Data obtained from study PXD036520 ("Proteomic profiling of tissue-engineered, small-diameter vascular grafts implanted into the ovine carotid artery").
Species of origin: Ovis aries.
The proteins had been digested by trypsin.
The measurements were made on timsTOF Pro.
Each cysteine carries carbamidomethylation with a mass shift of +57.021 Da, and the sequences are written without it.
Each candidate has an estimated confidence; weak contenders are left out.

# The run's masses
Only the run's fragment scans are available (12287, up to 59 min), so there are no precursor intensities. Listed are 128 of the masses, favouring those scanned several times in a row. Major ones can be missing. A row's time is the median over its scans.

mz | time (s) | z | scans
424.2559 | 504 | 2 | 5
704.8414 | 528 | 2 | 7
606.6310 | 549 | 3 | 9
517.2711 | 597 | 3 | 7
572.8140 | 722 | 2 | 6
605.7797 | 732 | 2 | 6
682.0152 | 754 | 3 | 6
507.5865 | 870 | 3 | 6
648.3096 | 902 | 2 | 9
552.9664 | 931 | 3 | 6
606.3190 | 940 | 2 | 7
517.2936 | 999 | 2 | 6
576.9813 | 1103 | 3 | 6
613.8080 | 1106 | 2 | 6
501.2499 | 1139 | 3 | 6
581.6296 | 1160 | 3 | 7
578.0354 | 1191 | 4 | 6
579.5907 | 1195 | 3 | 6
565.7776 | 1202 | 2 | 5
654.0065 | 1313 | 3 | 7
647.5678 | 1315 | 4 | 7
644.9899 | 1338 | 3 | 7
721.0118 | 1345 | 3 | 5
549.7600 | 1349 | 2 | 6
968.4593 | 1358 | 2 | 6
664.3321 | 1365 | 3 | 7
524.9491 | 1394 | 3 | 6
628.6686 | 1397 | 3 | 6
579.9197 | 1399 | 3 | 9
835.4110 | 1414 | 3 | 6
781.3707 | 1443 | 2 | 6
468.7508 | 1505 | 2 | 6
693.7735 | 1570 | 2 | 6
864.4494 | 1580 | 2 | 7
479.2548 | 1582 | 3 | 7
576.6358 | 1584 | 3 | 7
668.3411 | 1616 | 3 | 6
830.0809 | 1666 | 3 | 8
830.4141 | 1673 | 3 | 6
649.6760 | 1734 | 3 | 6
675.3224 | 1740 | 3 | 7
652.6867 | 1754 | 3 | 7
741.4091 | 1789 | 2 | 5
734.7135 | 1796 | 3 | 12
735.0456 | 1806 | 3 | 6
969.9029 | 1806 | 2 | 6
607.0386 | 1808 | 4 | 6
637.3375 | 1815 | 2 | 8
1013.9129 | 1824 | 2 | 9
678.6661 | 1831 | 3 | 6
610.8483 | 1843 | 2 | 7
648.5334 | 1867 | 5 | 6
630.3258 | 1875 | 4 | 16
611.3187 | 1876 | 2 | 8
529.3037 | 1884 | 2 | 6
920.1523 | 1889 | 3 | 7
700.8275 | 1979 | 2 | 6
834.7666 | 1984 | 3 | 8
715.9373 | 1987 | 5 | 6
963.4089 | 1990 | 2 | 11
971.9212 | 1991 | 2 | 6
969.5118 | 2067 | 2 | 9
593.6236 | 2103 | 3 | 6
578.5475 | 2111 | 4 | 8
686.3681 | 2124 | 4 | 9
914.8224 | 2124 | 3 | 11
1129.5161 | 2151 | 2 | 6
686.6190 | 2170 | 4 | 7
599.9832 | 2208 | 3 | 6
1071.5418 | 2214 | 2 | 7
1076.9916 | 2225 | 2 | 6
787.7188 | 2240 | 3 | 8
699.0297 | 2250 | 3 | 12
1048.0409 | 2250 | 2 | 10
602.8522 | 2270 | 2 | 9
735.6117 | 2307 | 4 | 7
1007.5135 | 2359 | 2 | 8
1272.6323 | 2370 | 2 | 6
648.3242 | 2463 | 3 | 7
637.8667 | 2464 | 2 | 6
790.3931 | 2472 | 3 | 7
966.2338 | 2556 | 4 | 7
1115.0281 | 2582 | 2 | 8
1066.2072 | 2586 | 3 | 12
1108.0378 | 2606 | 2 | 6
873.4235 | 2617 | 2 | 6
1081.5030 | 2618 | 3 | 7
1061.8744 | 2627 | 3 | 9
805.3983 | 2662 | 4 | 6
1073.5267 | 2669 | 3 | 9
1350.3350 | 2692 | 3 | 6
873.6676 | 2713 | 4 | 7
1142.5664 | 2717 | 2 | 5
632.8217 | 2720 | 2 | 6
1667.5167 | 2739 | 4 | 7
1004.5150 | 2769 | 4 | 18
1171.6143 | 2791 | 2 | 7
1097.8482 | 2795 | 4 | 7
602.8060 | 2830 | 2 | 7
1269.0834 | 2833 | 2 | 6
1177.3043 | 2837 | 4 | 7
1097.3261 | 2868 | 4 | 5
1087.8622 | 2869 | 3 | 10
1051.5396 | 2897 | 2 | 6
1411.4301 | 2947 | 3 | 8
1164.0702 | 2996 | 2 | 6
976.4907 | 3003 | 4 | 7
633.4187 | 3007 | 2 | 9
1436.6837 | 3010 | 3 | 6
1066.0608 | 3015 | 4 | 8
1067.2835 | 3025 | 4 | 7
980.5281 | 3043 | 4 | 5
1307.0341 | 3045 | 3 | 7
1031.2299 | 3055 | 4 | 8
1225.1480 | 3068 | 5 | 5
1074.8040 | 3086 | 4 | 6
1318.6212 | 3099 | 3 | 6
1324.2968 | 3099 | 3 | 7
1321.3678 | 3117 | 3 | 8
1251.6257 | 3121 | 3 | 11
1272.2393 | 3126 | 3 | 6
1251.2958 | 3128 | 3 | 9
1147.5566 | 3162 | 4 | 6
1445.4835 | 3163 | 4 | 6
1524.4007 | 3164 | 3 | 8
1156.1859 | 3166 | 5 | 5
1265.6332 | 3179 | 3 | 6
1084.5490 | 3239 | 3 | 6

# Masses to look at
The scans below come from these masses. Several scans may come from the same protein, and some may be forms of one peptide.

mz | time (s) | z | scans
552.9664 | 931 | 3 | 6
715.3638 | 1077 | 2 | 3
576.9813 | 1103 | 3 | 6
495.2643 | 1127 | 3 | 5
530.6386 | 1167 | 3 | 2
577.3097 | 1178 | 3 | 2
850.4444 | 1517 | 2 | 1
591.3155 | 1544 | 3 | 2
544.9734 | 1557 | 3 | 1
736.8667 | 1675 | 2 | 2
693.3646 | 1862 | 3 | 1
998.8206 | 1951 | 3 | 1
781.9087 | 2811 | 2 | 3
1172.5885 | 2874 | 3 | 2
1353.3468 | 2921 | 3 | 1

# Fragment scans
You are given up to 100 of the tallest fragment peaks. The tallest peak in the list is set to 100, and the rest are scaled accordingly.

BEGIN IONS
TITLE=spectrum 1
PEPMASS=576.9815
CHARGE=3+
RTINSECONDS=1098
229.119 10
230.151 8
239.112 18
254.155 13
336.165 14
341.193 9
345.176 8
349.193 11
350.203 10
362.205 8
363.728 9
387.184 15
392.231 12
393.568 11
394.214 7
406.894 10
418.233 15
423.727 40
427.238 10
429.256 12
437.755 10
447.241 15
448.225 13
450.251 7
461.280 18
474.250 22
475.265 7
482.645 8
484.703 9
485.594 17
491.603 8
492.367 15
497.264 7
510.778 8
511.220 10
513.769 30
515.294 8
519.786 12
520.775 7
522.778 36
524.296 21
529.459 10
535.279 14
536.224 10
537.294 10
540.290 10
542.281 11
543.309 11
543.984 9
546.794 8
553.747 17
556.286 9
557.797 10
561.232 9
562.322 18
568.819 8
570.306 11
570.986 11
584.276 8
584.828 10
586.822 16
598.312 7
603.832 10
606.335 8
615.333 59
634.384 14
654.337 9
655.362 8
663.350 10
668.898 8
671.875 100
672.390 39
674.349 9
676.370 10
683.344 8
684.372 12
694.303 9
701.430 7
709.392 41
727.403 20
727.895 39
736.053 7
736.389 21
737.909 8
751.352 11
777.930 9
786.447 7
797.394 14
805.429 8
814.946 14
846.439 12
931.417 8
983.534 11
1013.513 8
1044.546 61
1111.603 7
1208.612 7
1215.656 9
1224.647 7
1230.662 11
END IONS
Putative peptide: TGVELGKPTHFTVNTK, probability 99%
Source protein: Calponin-homology (CH) domain-containing protein (JEQ12_020190, A0A6P7DLX7)
Peaks accounted for: {"int(VE)": 229.119, "a3": 230.151, "int(TH)": 239.112, "int(PTH)": 336.165, "y3-NH3": 345.176, "y3": 362.205, "b4": 387.184, "y7 2+": 423.727, "y4": 461.280, "y8 2+": 474.250, "b10 2+": 510.778, "y9-H2O 2+": 513.769, "y9 2+": 522.778, "y5": 562.322, "parent-H2O 3+": 570.986, "y10 2+": 586.822, "y11-H2O 2+": 606.335, "y11 2+": 615.333, "y12 2+": 671.875, "b13 2+": 684.372, "y6": 709.392, "y13-H2O 2+": 727.403, "y13-NH3 2+": 727.895, "y13 2+": 736.389, "y15-H2O 2+": 805.429, "y7": 846.439, "y9": 1044.546}

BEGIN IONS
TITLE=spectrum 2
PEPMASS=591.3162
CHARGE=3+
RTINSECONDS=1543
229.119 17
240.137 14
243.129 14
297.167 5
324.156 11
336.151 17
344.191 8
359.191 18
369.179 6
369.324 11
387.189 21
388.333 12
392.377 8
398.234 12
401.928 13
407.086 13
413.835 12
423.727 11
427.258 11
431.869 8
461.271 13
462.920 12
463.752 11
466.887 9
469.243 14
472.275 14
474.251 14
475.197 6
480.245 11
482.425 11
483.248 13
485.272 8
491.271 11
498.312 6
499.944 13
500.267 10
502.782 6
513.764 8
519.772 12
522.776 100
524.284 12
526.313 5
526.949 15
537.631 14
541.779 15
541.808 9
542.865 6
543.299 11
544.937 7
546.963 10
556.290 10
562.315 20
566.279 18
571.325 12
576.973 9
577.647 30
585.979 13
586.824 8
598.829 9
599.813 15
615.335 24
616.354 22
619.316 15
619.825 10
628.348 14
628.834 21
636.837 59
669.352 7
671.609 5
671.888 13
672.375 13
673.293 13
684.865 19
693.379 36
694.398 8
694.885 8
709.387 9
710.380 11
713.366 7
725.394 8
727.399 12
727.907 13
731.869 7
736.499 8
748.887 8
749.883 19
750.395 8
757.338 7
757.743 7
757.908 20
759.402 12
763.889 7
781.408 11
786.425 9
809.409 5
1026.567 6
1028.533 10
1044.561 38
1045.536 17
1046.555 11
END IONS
Relative to scan 1, the neutral mass is about 43.00 Da heavier. The peaks in common include that scan's b4, y4, y5, y6, y7 2+, y8 2+ and y9 2+. Moved by the same mass, divided by the ion's charge: that scan's y11 2+ to 636.837, y12 2+ to 693.379, y13 2+ to 757.908.
Putative peptide: TGVELGK[Carbamyl]PTHFTVNTK, probability 85%
Source protein: Calponin-homology (CH) domain-containing protein (JEQ12_020190, A0A6P7DLX7)
Peaks accounted for: {"b3-H2O": 240.137, "y3-H2O": 344.191, "a4": 359.191, "b4-H2O": 369.179, "b4": 387.189, "y7 2+": 423.727, "y4": 461.271, "b9 2+": 463.752, "a5": 472.275, "y8 2+": 474.251, "b5": 500.267, "y9-H2O 2+": 513.764, "y9 2+": 522.776, "y5": 562.315, "y10-NH3 2+": 599.813, "y11 2+": 636.837, "y12-NH3 2+": 684.865, "y12 2+": 693.379, "y6": 709.387, "b7-H2O": 710.380, "y13-H2O 2+": 748.887, "y13 2+": 757.908, "b10-H2O": 1045.536}

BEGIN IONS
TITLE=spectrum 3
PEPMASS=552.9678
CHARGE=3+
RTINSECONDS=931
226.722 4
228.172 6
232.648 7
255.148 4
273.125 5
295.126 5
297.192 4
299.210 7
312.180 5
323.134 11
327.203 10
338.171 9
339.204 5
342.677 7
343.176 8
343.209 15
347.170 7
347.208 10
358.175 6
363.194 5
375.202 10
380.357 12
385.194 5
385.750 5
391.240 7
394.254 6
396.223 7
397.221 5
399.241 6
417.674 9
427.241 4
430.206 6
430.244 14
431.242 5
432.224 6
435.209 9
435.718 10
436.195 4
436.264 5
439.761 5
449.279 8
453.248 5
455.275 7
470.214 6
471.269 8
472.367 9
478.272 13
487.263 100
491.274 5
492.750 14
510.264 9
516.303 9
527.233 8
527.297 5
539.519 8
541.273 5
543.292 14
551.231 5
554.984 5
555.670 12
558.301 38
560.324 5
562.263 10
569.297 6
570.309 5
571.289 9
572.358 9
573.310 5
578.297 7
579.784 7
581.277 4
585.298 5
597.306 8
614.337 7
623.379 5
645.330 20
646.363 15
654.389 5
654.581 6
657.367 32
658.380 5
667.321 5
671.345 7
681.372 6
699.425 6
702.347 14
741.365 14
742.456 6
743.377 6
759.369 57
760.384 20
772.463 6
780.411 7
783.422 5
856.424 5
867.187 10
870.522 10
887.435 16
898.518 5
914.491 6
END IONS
Putative peptide: VKAFGPGLQGGSAGSPAR, probability 99%
Source protein: Calponin-homology (CH) domain-containing protein (JEQ12_020190, A0A6P7DLX7)
Peaks accounted for: {"b2": 228.172, "b3": 299.210, "y8-H2O 2+": 342.677, "y3": 343.209, "int(KAF)": 347.208, "int(PGLQ)": 396.223, "y4": 430.244, "y10-H2O 2+": 435.209, "int(PGLQG)": 453.248, "b10 2+": 478.272, "y5": 487.263, "int(PGLQGG)": 510.264, "y6-NH3": 541.273, "y6": 558.301, "y13-NH3 2+": 569.297, "y14-H2O 2+": 597.306, "b14 2+": 614.337, "y7": 645.330, "b7": 657.367, "y8": 702.347, "y9-H2O": 741.365, "y9": 759.369, "a9": 870.522, "y10": 887.435, "b9": 898.518}

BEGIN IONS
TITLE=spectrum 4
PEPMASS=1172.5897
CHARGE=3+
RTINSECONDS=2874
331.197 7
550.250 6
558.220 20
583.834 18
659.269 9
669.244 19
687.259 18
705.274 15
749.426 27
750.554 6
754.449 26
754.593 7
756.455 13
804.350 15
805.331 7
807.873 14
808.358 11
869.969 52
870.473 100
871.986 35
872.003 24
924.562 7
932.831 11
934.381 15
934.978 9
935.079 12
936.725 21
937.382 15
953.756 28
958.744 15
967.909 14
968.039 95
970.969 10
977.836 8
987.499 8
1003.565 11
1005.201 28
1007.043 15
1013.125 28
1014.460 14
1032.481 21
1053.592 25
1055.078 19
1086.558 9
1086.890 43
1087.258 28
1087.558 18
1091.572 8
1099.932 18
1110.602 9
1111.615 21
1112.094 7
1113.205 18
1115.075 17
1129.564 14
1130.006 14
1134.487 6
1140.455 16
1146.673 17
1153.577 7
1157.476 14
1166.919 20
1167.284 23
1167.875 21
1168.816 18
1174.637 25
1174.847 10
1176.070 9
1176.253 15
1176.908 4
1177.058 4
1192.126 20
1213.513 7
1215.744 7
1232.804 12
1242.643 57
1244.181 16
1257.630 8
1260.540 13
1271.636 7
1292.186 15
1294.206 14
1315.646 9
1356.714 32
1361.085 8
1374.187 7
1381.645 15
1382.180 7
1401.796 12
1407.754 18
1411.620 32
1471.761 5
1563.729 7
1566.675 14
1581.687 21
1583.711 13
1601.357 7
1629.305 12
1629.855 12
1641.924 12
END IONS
Putative peptide: EEGPYEVEVTYDGIPVPGSPFSLEAVPPTKPSK, probability 90%
Source protein: Calponin-homology (CH) domain-containing protein (JEQ12_020190, A0A6P7DLX7)
Peaks accounted for: {"y3": 331.197, "b5-H2O": 558.220, "y11 2+": 583.834, "b6-H2O": 687.259, "b6": 705.274, "y14 2+": 749.426, "y7": 754.449, "b7": 804.350, "y17 2+": 869.969, "y17 2+ 13C": 870.473, "y9": 924.562, "y19 2+": 968.039, "b9-H2O": 1014.460, "y10": 1053.592, "y31 3+": 1086.558, "y22 2+": 1110.602, "parent-NH3 3+": 1166.919, "y23 2+": 1192.126, "y24 2+": 1242.643, "y25 2+": 1292.186, "y26 2+": 1356.714, "b14": 1581.687, "y31 2+": 1629.305}

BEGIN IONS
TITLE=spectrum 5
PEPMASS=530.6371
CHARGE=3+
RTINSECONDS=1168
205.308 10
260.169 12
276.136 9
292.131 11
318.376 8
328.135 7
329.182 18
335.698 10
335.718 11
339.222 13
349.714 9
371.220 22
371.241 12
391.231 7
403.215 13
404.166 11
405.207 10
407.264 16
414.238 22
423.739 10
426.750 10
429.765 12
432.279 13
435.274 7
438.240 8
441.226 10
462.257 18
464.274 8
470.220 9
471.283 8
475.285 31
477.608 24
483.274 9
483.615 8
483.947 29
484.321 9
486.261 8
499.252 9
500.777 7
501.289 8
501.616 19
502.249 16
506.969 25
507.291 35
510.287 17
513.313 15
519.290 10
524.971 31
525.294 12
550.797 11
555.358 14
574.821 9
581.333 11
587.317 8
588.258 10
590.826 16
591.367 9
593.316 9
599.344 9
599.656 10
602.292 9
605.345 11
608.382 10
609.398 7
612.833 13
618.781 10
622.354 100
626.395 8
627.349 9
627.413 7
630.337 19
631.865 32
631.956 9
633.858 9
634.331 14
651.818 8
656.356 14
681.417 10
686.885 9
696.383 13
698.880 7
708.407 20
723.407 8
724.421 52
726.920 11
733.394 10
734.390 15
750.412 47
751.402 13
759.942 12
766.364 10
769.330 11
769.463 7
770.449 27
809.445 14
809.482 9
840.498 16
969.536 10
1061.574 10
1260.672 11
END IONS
Putative peptide: AAGKGKLDVQFSGLAK, probability 99%
Source protein: Calponin-homology (CH) domain-containing protein (JEQ12_020190, A0A6P7DLX7)
Peaks accounted for: {"int(FSG)": 292.131, "int(SGLA)": 329.182, "b8 2+": 371.220, "int(GKGK)": 371.241, "int(GKLD)": 414.238, "y13 3+": 464.274, "y5": 475.285, "b6": 513.313, "parent-NH3 3+": 524.971, "b12-NH3 2+": 593.316, "b7-H2O": 608.382, "y6": 622.354, "b7": 626.395, "b13 2+": 630.337, "y12 2+": 631.865, "b14 2+": 686.885, "b8-H2O": 723.407, "y14 2+": 724.421, "y7-NH3": 733.394, "y7": 750.412, "y15 2+": 759.942, "b9": 840.498}

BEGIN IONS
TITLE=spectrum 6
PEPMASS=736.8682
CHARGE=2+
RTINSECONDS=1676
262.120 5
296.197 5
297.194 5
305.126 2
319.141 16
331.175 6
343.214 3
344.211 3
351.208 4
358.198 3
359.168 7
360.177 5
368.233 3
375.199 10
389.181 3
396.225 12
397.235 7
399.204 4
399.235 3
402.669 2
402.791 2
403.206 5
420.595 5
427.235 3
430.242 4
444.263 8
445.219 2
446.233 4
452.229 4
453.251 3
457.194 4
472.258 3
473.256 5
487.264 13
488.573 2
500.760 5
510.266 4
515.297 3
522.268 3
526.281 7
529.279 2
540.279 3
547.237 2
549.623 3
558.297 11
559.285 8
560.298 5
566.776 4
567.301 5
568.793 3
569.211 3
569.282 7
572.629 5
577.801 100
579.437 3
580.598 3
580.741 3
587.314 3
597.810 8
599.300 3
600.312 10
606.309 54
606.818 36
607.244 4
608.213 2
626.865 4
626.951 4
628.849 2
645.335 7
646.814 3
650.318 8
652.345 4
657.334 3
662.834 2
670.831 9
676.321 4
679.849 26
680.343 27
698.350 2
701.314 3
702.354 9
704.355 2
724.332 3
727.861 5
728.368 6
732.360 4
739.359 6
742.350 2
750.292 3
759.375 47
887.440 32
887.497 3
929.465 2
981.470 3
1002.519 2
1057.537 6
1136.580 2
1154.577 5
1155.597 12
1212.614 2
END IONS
Compared with scan 3, this peptide measures about 184.16 Da lighter. The peaks in common include that scan's y3, y4, y5, y6, y7, y8, y9 and y10.
Putative peptide: [Carbamyl]-AFGPGLQGGSAGSPAR, probability 90%
Source protein: Calponin-homology (CH) domain-containing protein (JEQ12_020190, A0A6P7DLX7)
Peaks accounted for: {"b2": 262.120, "b3": 319.141, "y3": 343.214, "int(PGLQ)": 396.225, "y4": 430.242, "y5": 487.264, "y11 2+": 500.760, "int(PGLQGG)": 510.266, "y12 2+": 529.279, "y6-H2O": 540.279, "y6": 558.297, "y13-H2O 2+": 568.793, "y13-NH3 2+": 569.282, "y13 2+": 577.801, "y14 2+": 606.309, "y7": 645.335, "y15-H2O 2+": 670.831, "y15 2+": 679.849, "y8": 702.354, "parent-H2O 2+": 727.861, "parent-H2O 2+ 13C": 728.368, "y9-NH3": 742.350, "y9": 759.375, "y10": 887.440, "y12": 1057.537, "y13-H2O": 1136.580, "y13": 1154.577}

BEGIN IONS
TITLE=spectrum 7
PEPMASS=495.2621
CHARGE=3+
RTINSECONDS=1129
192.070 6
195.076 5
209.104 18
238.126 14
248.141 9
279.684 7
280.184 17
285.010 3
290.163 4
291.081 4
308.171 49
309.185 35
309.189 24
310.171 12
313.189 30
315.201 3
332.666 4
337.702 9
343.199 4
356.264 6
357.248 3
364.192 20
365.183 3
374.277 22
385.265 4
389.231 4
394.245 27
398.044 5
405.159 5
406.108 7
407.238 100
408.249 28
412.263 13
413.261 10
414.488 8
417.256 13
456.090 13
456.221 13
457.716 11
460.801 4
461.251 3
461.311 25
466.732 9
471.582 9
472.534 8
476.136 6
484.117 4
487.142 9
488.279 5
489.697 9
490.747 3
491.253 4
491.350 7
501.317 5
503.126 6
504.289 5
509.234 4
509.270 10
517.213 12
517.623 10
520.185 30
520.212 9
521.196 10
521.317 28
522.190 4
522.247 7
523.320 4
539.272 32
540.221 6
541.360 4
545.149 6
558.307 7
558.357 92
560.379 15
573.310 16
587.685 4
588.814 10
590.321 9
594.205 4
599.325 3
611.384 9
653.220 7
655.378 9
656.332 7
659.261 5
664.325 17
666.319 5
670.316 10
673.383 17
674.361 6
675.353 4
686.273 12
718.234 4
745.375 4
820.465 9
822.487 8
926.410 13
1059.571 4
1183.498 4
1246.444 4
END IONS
Putative peptide: AHVVPCFDPSKVK, probability 99%
Source protein: Calponin-homology (CH) domain-containing protein (JEQ12_020190, A0A6P7DLX7)
Peaks accounted for: {"b2": 209.104, "y5 2+": 279.684, "b3-H2O": 290.163, "b3": 308.171, "int(PSK)": 313.189, "int(SKV)": 315.201, "b6 2+": 332.666, "y3-H2O": 356.264, "y3-NH3": 357.248, "y3": 374.277, "b4-H2O": 389.231, "int(PCF)": 405.159, "b4": 407.238, "y4": 461.311, "y12 3+": 471.582, "y8 2+": 490.747, "y8 2+ 13C": 491.253, "b5": 504.289, "int(PCFD)": 520.185, "y9 2+": 539.272, "y5": 558.357, "y10 2+": 588.814, "y6-H2O": 655.378, "b6": 664.325, "y6": 673.383, "y7": 820.465, "b8": 926.410}

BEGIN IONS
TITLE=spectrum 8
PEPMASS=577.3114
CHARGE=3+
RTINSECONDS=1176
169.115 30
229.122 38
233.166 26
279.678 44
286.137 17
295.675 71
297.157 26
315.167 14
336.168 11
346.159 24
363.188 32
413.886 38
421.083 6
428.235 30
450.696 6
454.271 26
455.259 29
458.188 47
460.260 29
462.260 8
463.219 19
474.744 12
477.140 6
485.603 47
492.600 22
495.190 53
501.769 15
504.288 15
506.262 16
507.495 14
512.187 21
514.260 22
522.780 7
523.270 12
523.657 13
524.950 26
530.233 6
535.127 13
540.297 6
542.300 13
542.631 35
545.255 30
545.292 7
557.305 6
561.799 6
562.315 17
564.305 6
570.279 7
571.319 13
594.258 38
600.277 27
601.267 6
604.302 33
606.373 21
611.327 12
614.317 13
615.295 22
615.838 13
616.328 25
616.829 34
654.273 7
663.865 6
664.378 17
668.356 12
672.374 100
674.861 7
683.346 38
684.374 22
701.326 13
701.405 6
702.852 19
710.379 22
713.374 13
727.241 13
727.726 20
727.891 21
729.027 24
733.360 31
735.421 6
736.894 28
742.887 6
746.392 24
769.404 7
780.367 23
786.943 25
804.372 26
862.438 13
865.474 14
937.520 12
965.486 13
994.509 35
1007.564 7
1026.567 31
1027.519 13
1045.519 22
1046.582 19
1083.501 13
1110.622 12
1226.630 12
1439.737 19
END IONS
Against scan 1, the neutral mass is about 0.99 Da heavier. Recurring here: scan 1's b13 2+. Shifted by that mass, divided by the ion's charge: that scan's y3 to 363.188, y4 to 462.260, y6 to 710.379, y8 2+ to 474.744, y9 to 1045.519.
Putative peptide: TGVELGKPTHFTVN[Deamidated]TK, probability 55%
Source protein: Calponin-homology (CH) domain-containing protein (JEQ12_020190, A0A6P7DLX7), if the peptide is right
Peaks accounted for: {"int(PTH)": 336.168, "y3-NH3": 346.159, "y3": 363.188, "y4": 462.260, "int(FTVN[Deamidated])": 463.219, "y8 2+": 474.744, "b10-H2O 2+": 501.769, "y9-H2O 2+": 514.260, "y9 2+": 523.270, "y5-H2O": 545.292, "b6": 557.305, "parent-H2O 3+": 571.319, "y11 2+": 615.838, "y12-NH3 2+": 663.865, "b7-NH3": 668.356, "y12 2+": 672.374, "b13 2+": 684.374, "y6": 710.379, "y13-H2O 2+": 727.891, "b14-NH3 2+": 733.360, "y13 2+": 736.894, "b9-H2O": 865.474, "y9-H2O": 1027.519, "y9": 1045.519}

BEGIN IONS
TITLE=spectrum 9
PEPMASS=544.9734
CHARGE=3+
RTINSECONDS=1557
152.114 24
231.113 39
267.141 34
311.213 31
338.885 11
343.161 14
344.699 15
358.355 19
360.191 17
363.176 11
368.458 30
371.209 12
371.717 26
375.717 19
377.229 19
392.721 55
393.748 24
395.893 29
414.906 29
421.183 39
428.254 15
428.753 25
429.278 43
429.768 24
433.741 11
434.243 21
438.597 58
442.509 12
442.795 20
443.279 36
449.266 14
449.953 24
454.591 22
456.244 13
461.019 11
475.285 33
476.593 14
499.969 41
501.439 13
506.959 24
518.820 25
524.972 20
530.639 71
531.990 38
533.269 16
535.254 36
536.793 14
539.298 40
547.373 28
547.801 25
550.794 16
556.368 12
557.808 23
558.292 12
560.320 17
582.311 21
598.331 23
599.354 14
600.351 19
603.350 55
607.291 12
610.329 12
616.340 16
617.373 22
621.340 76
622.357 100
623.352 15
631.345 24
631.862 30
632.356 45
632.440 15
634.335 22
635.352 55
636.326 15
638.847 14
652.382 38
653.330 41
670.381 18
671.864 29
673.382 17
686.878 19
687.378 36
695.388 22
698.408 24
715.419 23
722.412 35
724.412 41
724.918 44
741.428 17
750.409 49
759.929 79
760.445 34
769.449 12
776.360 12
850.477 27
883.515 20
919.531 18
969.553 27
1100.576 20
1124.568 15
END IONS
Against scan 5, the neutral mass is about 43.01 Da heavier. The peaks in common include scan 5's y5, y6, y7, y12 2+, y14 2+ and y15 2+. Moved by the same mass, divided by the ion's charge: scan 5's b8 2+ to 392.721, b9 to 883.515.
Putative peptide: [Carbamyl]-AAGKGKLDVQFSGLAK, probability 80%
Source protein: Calponin-homology (CH) domain-containing protein (JEQ12_020190, A0A6P7DLX7), if the peptide is right
Peaks accounted for: {"int(DVQ)": 343.161, "b4": 371.209, "y7 2+": 375.717, "b8 2+": 392.721, "b9-NH3 2+": 433.741, "int(LDVQ)": 456.244, "y5": 475.285, "y15 3+": 506.959, "y10 2+": 539.298, "y11 2+": 603.350, "y6": 622.357, "y12-NH3 2+": 623.352, "y12 2+": 631.862, "b7-NH3": 652.382, "y14-H2O 2+": 715.419, "y14 2+": 724.412, "y14 2+ 13C": 724.918, "y7": 750.409, "y15 2+": 759.929, "b9": 883.515}

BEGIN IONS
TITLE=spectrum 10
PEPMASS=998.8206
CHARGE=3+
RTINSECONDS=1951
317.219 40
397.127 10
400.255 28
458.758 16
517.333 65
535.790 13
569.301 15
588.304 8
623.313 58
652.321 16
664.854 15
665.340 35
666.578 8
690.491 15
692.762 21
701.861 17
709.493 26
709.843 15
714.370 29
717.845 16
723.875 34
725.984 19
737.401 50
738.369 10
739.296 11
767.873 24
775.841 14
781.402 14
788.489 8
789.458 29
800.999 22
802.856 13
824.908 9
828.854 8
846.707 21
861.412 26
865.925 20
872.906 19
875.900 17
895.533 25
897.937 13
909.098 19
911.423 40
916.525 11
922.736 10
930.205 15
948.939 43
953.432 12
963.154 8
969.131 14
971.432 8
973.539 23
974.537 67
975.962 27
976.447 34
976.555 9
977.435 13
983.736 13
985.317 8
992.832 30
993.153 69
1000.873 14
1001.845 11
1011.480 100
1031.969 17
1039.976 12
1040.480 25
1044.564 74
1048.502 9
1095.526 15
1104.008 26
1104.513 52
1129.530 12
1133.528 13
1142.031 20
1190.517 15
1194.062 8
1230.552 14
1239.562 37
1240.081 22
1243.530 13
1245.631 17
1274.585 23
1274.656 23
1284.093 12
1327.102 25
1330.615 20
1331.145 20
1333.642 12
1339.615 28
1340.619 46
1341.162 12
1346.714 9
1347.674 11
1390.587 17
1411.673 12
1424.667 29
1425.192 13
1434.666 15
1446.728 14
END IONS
Putative peptide: TGLKAHEPTYFTVDCTEAGQGDVSIGIK, probability 99%
Source protein: Calponin-homology (CH) domain-containing protein (JEQ12_020190, A0A6P7DLX7)
Peaks accounted for: {"y3": 317.219, "b4": 400.255, "y9 2+": 458.758, "y5": 517.333, "b11 2+": 623.313, "b12-NH3 2+": 665.340, "b13-H2O 2+": 714.370, "y14 2+": 717.845, "b7": 737.401, "y16 2+": 824.908, "b16 2+": 911.423, "y9": 916.525, "y18 2+": 948.939, "y10": 973.539, "b17 2+": 975.962, "parent-H2O 3+": 992.832, "parent-NH3 3+": 993.153, "b18 2+": 1011.480, "b19 2+": 1039.976, "b19 2+ 13C": 1040.480, "y11": 1044.564, "b20 2+": 1104.008, "b20 2+ 13C": 1104.513, "y21 2+": 1129.530, "y22 2+": 1194.062, "b23-H2O 2+": 1230.552, "b23 2+": 1239.562, "b11": 1245.631, "b24-NH3 2+": 1274.585, "y13": 1274.656, "b25-H2O 2+": 1330.615, "b25 2+": 1339.615, "b27 2+": 1424.667, "y14": 1434.666}

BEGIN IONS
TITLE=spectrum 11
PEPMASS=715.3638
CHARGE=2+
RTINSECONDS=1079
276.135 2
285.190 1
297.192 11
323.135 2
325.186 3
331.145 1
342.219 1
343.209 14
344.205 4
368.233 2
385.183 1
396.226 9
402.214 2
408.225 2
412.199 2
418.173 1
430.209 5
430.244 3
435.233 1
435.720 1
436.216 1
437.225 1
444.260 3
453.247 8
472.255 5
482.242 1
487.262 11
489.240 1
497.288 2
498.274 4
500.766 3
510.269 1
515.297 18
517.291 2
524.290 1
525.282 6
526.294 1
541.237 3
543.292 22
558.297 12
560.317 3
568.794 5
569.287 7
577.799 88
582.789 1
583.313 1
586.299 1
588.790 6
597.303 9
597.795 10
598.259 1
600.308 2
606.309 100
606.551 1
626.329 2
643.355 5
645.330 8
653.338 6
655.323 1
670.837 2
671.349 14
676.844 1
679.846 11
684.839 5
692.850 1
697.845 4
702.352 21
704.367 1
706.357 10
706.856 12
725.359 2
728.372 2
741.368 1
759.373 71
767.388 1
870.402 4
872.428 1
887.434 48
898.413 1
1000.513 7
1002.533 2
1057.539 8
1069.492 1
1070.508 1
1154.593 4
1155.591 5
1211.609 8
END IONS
Against scan 6, the neutral mass is about 43.01 Da lighter. The peaks in common include that scan's y9, y10, y11 2+, y12, y13, y13 2+, y14 2+ and y15 2+. Moved by the same mass: that scan's b3 to 276.135.
Putative peptide: AFGPGLQGGSAGSPAR, probability 99%
Source protein: Calponin-homology (CH) domain-containing protein (JEQ12_020190, A0A6P7DLX7)
Peaks accounted for: {"b3": 276.135, "int(GPGL)": 325.186, "y3": 343.209, "int(PGLQ)": 396.226, "a5": 402.214, "b5-H2O": 412.199, "b5": 430.209, "y4": 430.244, "int(PGLQG)": 453.247, "y5": 487.262, "y11 2+": 500.766, "int(PGLQGG)": 510.269, "a6": 515.297, "b6-H2O": 525.282, "b6": 543.292, "y6": 558.297, "y13-H2O 2+": 568.794, "y13-NH3 2+": 569.287, "y13 2+": 577.799, "y14-H2O 2+": 597.303, "y14-NH3 2+": 597.795, "y14 2+": 606.309, "a7": 643.355, "y7": 645.330, "b7-H2O": 653.338, "y15-H2O 2+": 670.837, "b7": 671.349, "y15 2+": 679.846, "y8": 702.352, "parent-H2O 2+": 706.357, "parent-NH3 2+": 706.856, "b8": 728.372, "y9-H2O": 741.368, "y9": 759.373, "b9-H2O": 767.388, "y10-NH3": 870.402, "b10": 872.428, "y10": 887.434, "y11": 1000.513, "y12": 1057.539, "b13-H2O": 1069.492, "y13": 1154.593, "y13 13C": 1155.591, "y14": 1211.609}

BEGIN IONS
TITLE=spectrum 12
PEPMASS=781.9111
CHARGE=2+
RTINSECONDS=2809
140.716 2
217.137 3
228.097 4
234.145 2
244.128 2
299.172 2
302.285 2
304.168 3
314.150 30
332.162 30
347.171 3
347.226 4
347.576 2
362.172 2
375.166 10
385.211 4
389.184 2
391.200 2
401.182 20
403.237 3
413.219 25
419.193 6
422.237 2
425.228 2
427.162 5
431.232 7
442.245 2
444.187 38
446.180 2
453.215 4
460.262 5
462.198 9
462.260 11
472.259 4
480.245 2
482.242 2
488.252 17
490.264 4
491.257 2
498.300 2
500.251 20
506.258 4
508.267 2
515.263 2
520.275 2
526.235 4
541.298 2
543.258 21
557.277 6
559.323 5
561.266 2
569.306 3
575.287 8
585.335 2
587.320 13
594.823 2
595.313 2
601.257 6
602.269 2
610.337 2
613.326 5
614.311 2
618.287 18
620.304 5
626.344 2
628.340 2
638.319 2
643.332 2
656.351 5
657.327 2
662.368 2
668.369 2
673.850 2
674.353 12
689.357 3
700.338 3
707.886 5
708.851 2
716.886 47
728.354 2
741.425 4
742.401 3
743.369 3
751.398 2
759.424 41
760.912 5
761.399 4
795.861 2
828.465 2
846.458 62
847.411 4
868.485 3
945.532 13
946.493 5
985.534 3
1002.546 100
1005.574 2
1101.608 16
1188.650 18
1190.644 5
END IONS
Putative peptide: [Carbamyl]-SPFSVGVSPSLDLSK, probability 90%
Source protein: Calponin-homology (CH) domain-containing protein (JEQ12_020190, A0A6P7DLX7)
Peaks accounted for: {"b2": 228.097, "y2": 234.145, "int(SVG)": 244.128, "int(PFS-H2O)": 314.150, "int(PFS)": 332.162, "a3": 347.171, "y3": 347.226, "b3": 375.166, "int(SPSL)": 385.211, "int(FSVG)": 391.200, "b4-H2O": 444.187, "b4": 462.198, "y4": 462.260, "int(PFSVG)": 488.252, "b5-H2O": 543.258, "b5": 561.266, "int(PFSVGV)": 587.320, "y12 2+": 594.823, "b6": 618.287, "y6": 662.368, "y13 2+": 668.369, "y14-H2O 2+": 707.886, "y14 2+": 716.886, "y7-NH3": 742.401, "y7": 759.424, "y8": 846.458, "y9": 945.532, "y10": 1002.546, "y11": 1101.608, "y12": 1188.650}

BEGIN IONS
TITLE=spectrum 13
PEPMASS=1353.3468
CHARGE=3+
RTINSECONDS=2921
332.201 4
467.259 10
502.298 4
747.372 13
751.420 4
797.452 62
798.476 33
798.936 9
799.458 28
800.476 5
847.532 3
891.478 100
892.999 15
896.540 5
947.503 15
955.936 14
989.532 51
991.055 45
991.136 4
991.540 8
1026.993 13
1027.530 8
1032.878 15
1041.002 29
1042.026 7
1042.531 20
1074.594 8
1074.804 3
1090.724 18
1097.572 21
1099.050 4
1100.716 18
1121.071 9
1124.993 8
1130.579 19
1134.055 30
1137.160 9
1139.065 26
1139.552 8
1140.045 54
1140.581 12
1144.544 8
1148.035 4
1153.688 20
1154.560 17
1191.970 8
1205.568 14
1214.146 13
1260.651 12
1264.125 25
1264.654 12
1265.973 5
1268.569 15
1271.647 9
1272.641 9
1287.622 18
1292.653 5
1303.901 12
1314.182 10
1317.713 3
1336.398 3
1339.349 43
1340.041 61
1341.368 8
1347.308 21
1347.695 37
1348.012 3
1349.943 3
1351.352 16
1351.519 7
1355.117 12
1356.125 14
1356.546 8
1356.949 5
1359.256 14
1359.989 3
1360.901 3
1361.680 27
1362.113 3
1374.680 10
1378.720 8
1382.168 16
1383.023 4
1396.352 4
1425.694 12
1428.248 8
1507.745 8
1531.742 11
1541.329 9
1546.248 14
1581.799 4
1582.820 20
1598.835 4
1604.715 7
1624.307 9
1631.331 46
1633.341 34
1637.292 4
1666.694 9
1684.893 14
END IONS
Putative peptide: no reliable match

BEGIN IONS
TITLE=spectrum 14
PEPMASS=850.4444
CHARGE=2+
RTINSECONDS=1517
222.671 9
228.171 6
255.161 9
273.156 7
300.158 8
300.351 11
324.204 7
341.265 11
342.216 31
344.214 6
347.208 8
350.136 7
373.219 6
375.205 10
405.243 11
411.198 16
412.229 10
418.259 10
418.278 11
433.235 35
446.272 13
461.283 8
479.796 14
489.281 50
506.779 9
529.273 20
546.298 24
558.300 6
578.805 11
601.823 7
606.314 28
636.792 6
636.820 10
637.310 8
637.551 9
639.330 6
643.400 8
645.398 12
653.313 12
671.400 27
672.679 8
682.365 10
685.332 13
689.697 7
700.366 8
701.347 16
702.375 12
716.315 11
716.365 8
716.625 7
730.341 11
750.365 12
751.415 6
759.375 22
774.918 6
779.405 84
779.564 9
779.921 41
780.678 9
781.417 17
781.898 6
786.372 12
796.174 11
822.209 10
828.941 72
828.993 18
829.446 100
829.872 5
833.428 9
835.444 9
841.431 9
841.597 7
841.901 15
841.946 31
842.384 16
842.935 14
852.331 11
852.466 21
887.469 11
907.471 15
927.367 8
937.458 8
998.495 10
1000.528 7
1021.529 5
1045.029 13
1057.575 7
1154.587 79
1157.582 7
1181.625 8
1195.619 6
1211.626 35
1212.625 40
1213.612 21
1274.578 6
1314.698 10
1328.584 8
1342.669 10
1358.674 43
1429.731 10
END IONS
Compared with scan 3, this peptide measures about 42.99 Da heavier. Recurring here: that scan's y6 and y9. Moved by the same mass: that scan's b7 to 700.366.
Putative peptide: [Carbamyl]-VKAFGPGLQGGSAGSPAR, probability 85%
Source protein: Calponin-homology (CH) domain-containing protein (JEQ12_020190, A0A6P7DLX7)
Peaks accounted for: {"b3-H2O": 324.204, "b3": 342.216, "int(KAF)": 347.208, "y4-H2O": 412.229, "b4": 489.281, "y12 2+": 529.273, "b5": 546.298, "y6": 558.300, "y14 2+": 606.314, "b7-H2O": 682.365, "y8-NH3": 685.332, "b7": 700.366, "y9": 759.375, "y17 2+": 779.405, "parent-H2O 2+": 841.431, "parent-NH3 2+": 841.946, "y11": 1000.528, "y13": 1154.587, "b13-H2O": 1195.619, "y14": 1211.626, "y14 13C": 1212.625, "b13": 1213.612, "y15": 1358.674, "y16": 1429.731}

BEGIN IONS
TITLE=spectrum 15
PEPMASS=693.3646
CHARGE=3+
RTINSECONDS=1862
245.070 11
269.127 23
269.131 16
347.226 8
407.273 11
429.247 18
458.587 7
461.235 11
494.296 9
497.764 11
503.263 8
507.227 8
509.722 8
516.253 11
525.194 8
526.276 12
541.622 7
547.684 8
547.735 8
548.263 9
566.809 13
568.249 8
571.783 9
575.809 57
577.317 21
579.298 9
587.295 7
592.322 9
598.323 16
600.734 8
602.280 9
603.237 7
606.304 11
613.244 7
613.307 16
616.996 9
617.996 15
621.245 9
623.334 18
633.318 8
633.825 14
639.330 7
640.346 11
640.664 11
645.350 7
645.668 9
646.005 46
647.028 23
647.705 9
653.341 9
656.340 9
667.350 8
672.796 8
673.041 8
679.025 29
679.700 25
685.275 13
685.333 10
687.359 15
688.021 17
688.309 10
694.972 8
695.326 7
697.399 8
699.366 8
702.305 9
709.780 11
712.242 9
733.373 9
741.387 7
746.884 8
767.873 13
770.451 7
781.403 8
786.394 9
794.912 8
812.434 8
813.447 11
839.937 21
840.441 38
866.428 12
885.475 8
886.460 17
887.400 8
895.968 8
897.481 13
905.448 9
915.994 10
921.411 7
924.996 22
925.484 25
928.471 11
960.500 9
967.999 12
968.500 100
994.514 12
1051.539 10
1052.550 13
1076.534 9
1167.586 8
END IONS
Putative peptide: [Carbamyl]-VSGLGEKVDVGKDQEFTVK, probability 80%
Source protein: Calponin-homology (CH) domain-containing protein (JEQ12_020190, A0A6P7DLX7), if the peptide is right
Peaks accounted for: {"b3-H2O": 269.127, "y3": 347.226, "y4": 494.296, "y8 2+": 497.764, "y9 2+": 526.276, "y10-H2O 2+": 566.809, "y10 2+": 575.809, "b12-NH3 2+": 598.323, "y5-NH3": 606.304, "y17 3+": 616.996, "y5": 623.334, "y11 2+": 633.318, "y18 3+": 646.005, "parent-H2O 3+": 687.359, "b8": 813.447, "y15 2+": 839.937, "y15 2+ 13C": 840.441, "y7": 866.428, "y17-H2O 2+": 915.994, "y17 2+": 924.996, "b9": 928.471, "y18 2+": 968.500, "y8": 994.514, "y9": 1051.539}

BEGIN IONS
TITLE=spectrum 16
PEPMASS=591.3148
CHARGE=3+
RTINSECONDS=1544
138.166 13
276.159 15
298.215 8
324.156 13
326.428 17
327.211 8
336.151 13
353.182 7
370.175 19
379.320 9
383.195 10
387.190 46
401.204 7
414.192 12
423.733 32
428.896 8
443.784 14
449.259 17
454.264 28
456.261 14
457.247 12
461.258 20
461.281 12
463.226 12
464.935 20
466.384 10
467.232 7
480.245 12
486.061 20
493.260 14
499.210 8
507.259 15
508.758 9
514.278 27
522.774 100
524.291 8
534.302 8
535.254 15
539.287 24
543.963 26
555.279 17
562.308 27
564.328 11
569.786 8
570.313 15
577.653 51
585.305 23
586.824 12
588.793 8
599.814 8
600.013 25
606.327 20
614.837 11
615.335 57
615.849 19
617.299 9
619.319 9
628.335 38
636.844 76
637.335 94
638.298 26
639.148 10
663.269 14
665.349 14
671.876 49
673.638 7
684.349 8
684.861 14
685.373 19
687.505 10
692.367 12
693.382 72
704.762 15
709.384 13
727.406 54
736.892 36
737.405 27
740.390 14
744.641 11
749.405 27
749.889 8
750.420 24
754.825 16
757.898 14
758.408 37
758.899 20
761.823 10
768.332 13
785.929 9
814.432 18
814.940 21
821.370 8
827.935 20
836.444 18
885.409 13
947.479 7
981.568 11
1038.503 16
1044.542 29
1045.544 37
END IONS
Putative peptide: TGVELGK[Carbamyl]PTHFTVNTK, probability 15%; alternatively [Carbamyl]-TGVELGKPTHFTVNTK, probability 15%
Localization is not certain.
Source protein: Calponin-homology (CH) domain-containing protein (JEQ12_020190, A0A6P7DLX7), if the peptide is right
Peaks accounted for under the best match: {"b4": 387.190, "y7 2+": 423.733, "y9 2+": 522.774, "b6-H2O": 539.287, "parent-H2O 3+": 585.305, "y10-NH3 2+": 599.814, "y11-NH3 2+": 628.335, "y11 2+": 636.844, "y12-NH3 2+": 684.861, "y6-NH3": 692.367, "y12 2+": 693.382, "y6": 709.384, "y13 2+": 757.898, "y8": 947.479, "y9": 1044.542, "b10-H2O": 1045.544}

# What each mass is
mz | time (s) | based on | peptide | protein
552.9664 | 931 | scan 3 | VKAFGPGLQGGSAGSPAR | Calponin-homology (CH) domain-containing protein (A0A6P7DLX7)
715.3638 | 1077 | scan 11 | AFGPGLQGGSAGSPAR | Calponin-homology (CH) domain-containing protein (A0A6P7DLX7)
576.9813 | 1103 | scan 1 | TGVELGKPTHFTVNTK | Calponin-homology (CH) domain-containing protein (A0A6P7DLX7)
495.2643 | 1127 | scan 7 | AHVVPCFDPSKVK | Calponin-homology (CH) domain-containing protein (A0A6P7DLX7)
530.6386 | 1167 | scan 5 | AAGKGKLDVQFSGLAK | Calponin-homology (CH) domain-containing protein (A0A6P7DLX7)
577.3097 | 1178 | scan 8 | TGVELGKPTHFTVN[Deamidated]TK (uncertain) | Calponin-homology (CH) domain-containing protein (A0A6P7DLX7), if the peptide is right
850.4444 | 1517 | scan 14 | [Carbamyl]-VKAFGPGLQGGSAGSPAR | Calponin-homology (CH) domain-containing protein (A0A6P7DLX7)
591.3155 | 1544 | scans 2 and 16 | TGVELGK[Carbamyl]PTHFTVNTK | Calponin-homology (CH) domain-containing protein (A0A6P7DLX7)
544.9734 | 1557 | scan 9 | [Carbamyl]-AAGKGKLDVQFSGLAK (uncertain) | Calponin-homology (CH) domain-containing protein (A0A6P7DLX7), if the peptide is right
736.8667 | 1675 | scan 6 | [Carbamyl]-AFGPGLQGGSAGSPAR | Calponin-homology (CH) domain-containing protein (A0A6P7DLX7)
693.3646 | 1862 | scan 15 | [Carbamyl]-VSGLGEKVDVGKDQEFTVK (uncertain) | Calponin-homology (CH) domain-containing protein (A0A6P7DLX7), if the peptide is right
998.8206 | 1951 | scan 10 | TGLKAHEPTYFTVDCTEAGQGDVSIGIK | Calponin-homology (CH) domain-containing protein (A0A6P7DLX7)
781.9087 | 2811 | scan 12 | [Carbamyl]-SPFSVGVSPSLDLSK | Calponin-homology (CH) domain-containing protein (A0A6P7DLX7)
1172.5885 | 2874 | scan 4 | EEGPYEVEVTYDGIPVPGSPFSLEAVPPTKPSK | Calponin-homology (CH) domain-containing protein (A0A6P7DLX7)
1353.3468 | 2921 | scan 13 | not assigned | -

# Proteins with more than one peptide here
- Scans 1, 2, 3, 4, 5, 6, 7, 10, 11, 12 and 14: 8 peptides of Calponin-homology (CH) domain-containing protein (JEQ12_020190, A0A6P7DLX7). These scans cover residues 782-809, 885-916, 959-973, 1037-1087 and 1152-1164 of its 2639 residues. Scans 8, 9, 15 and 16 may belong here too.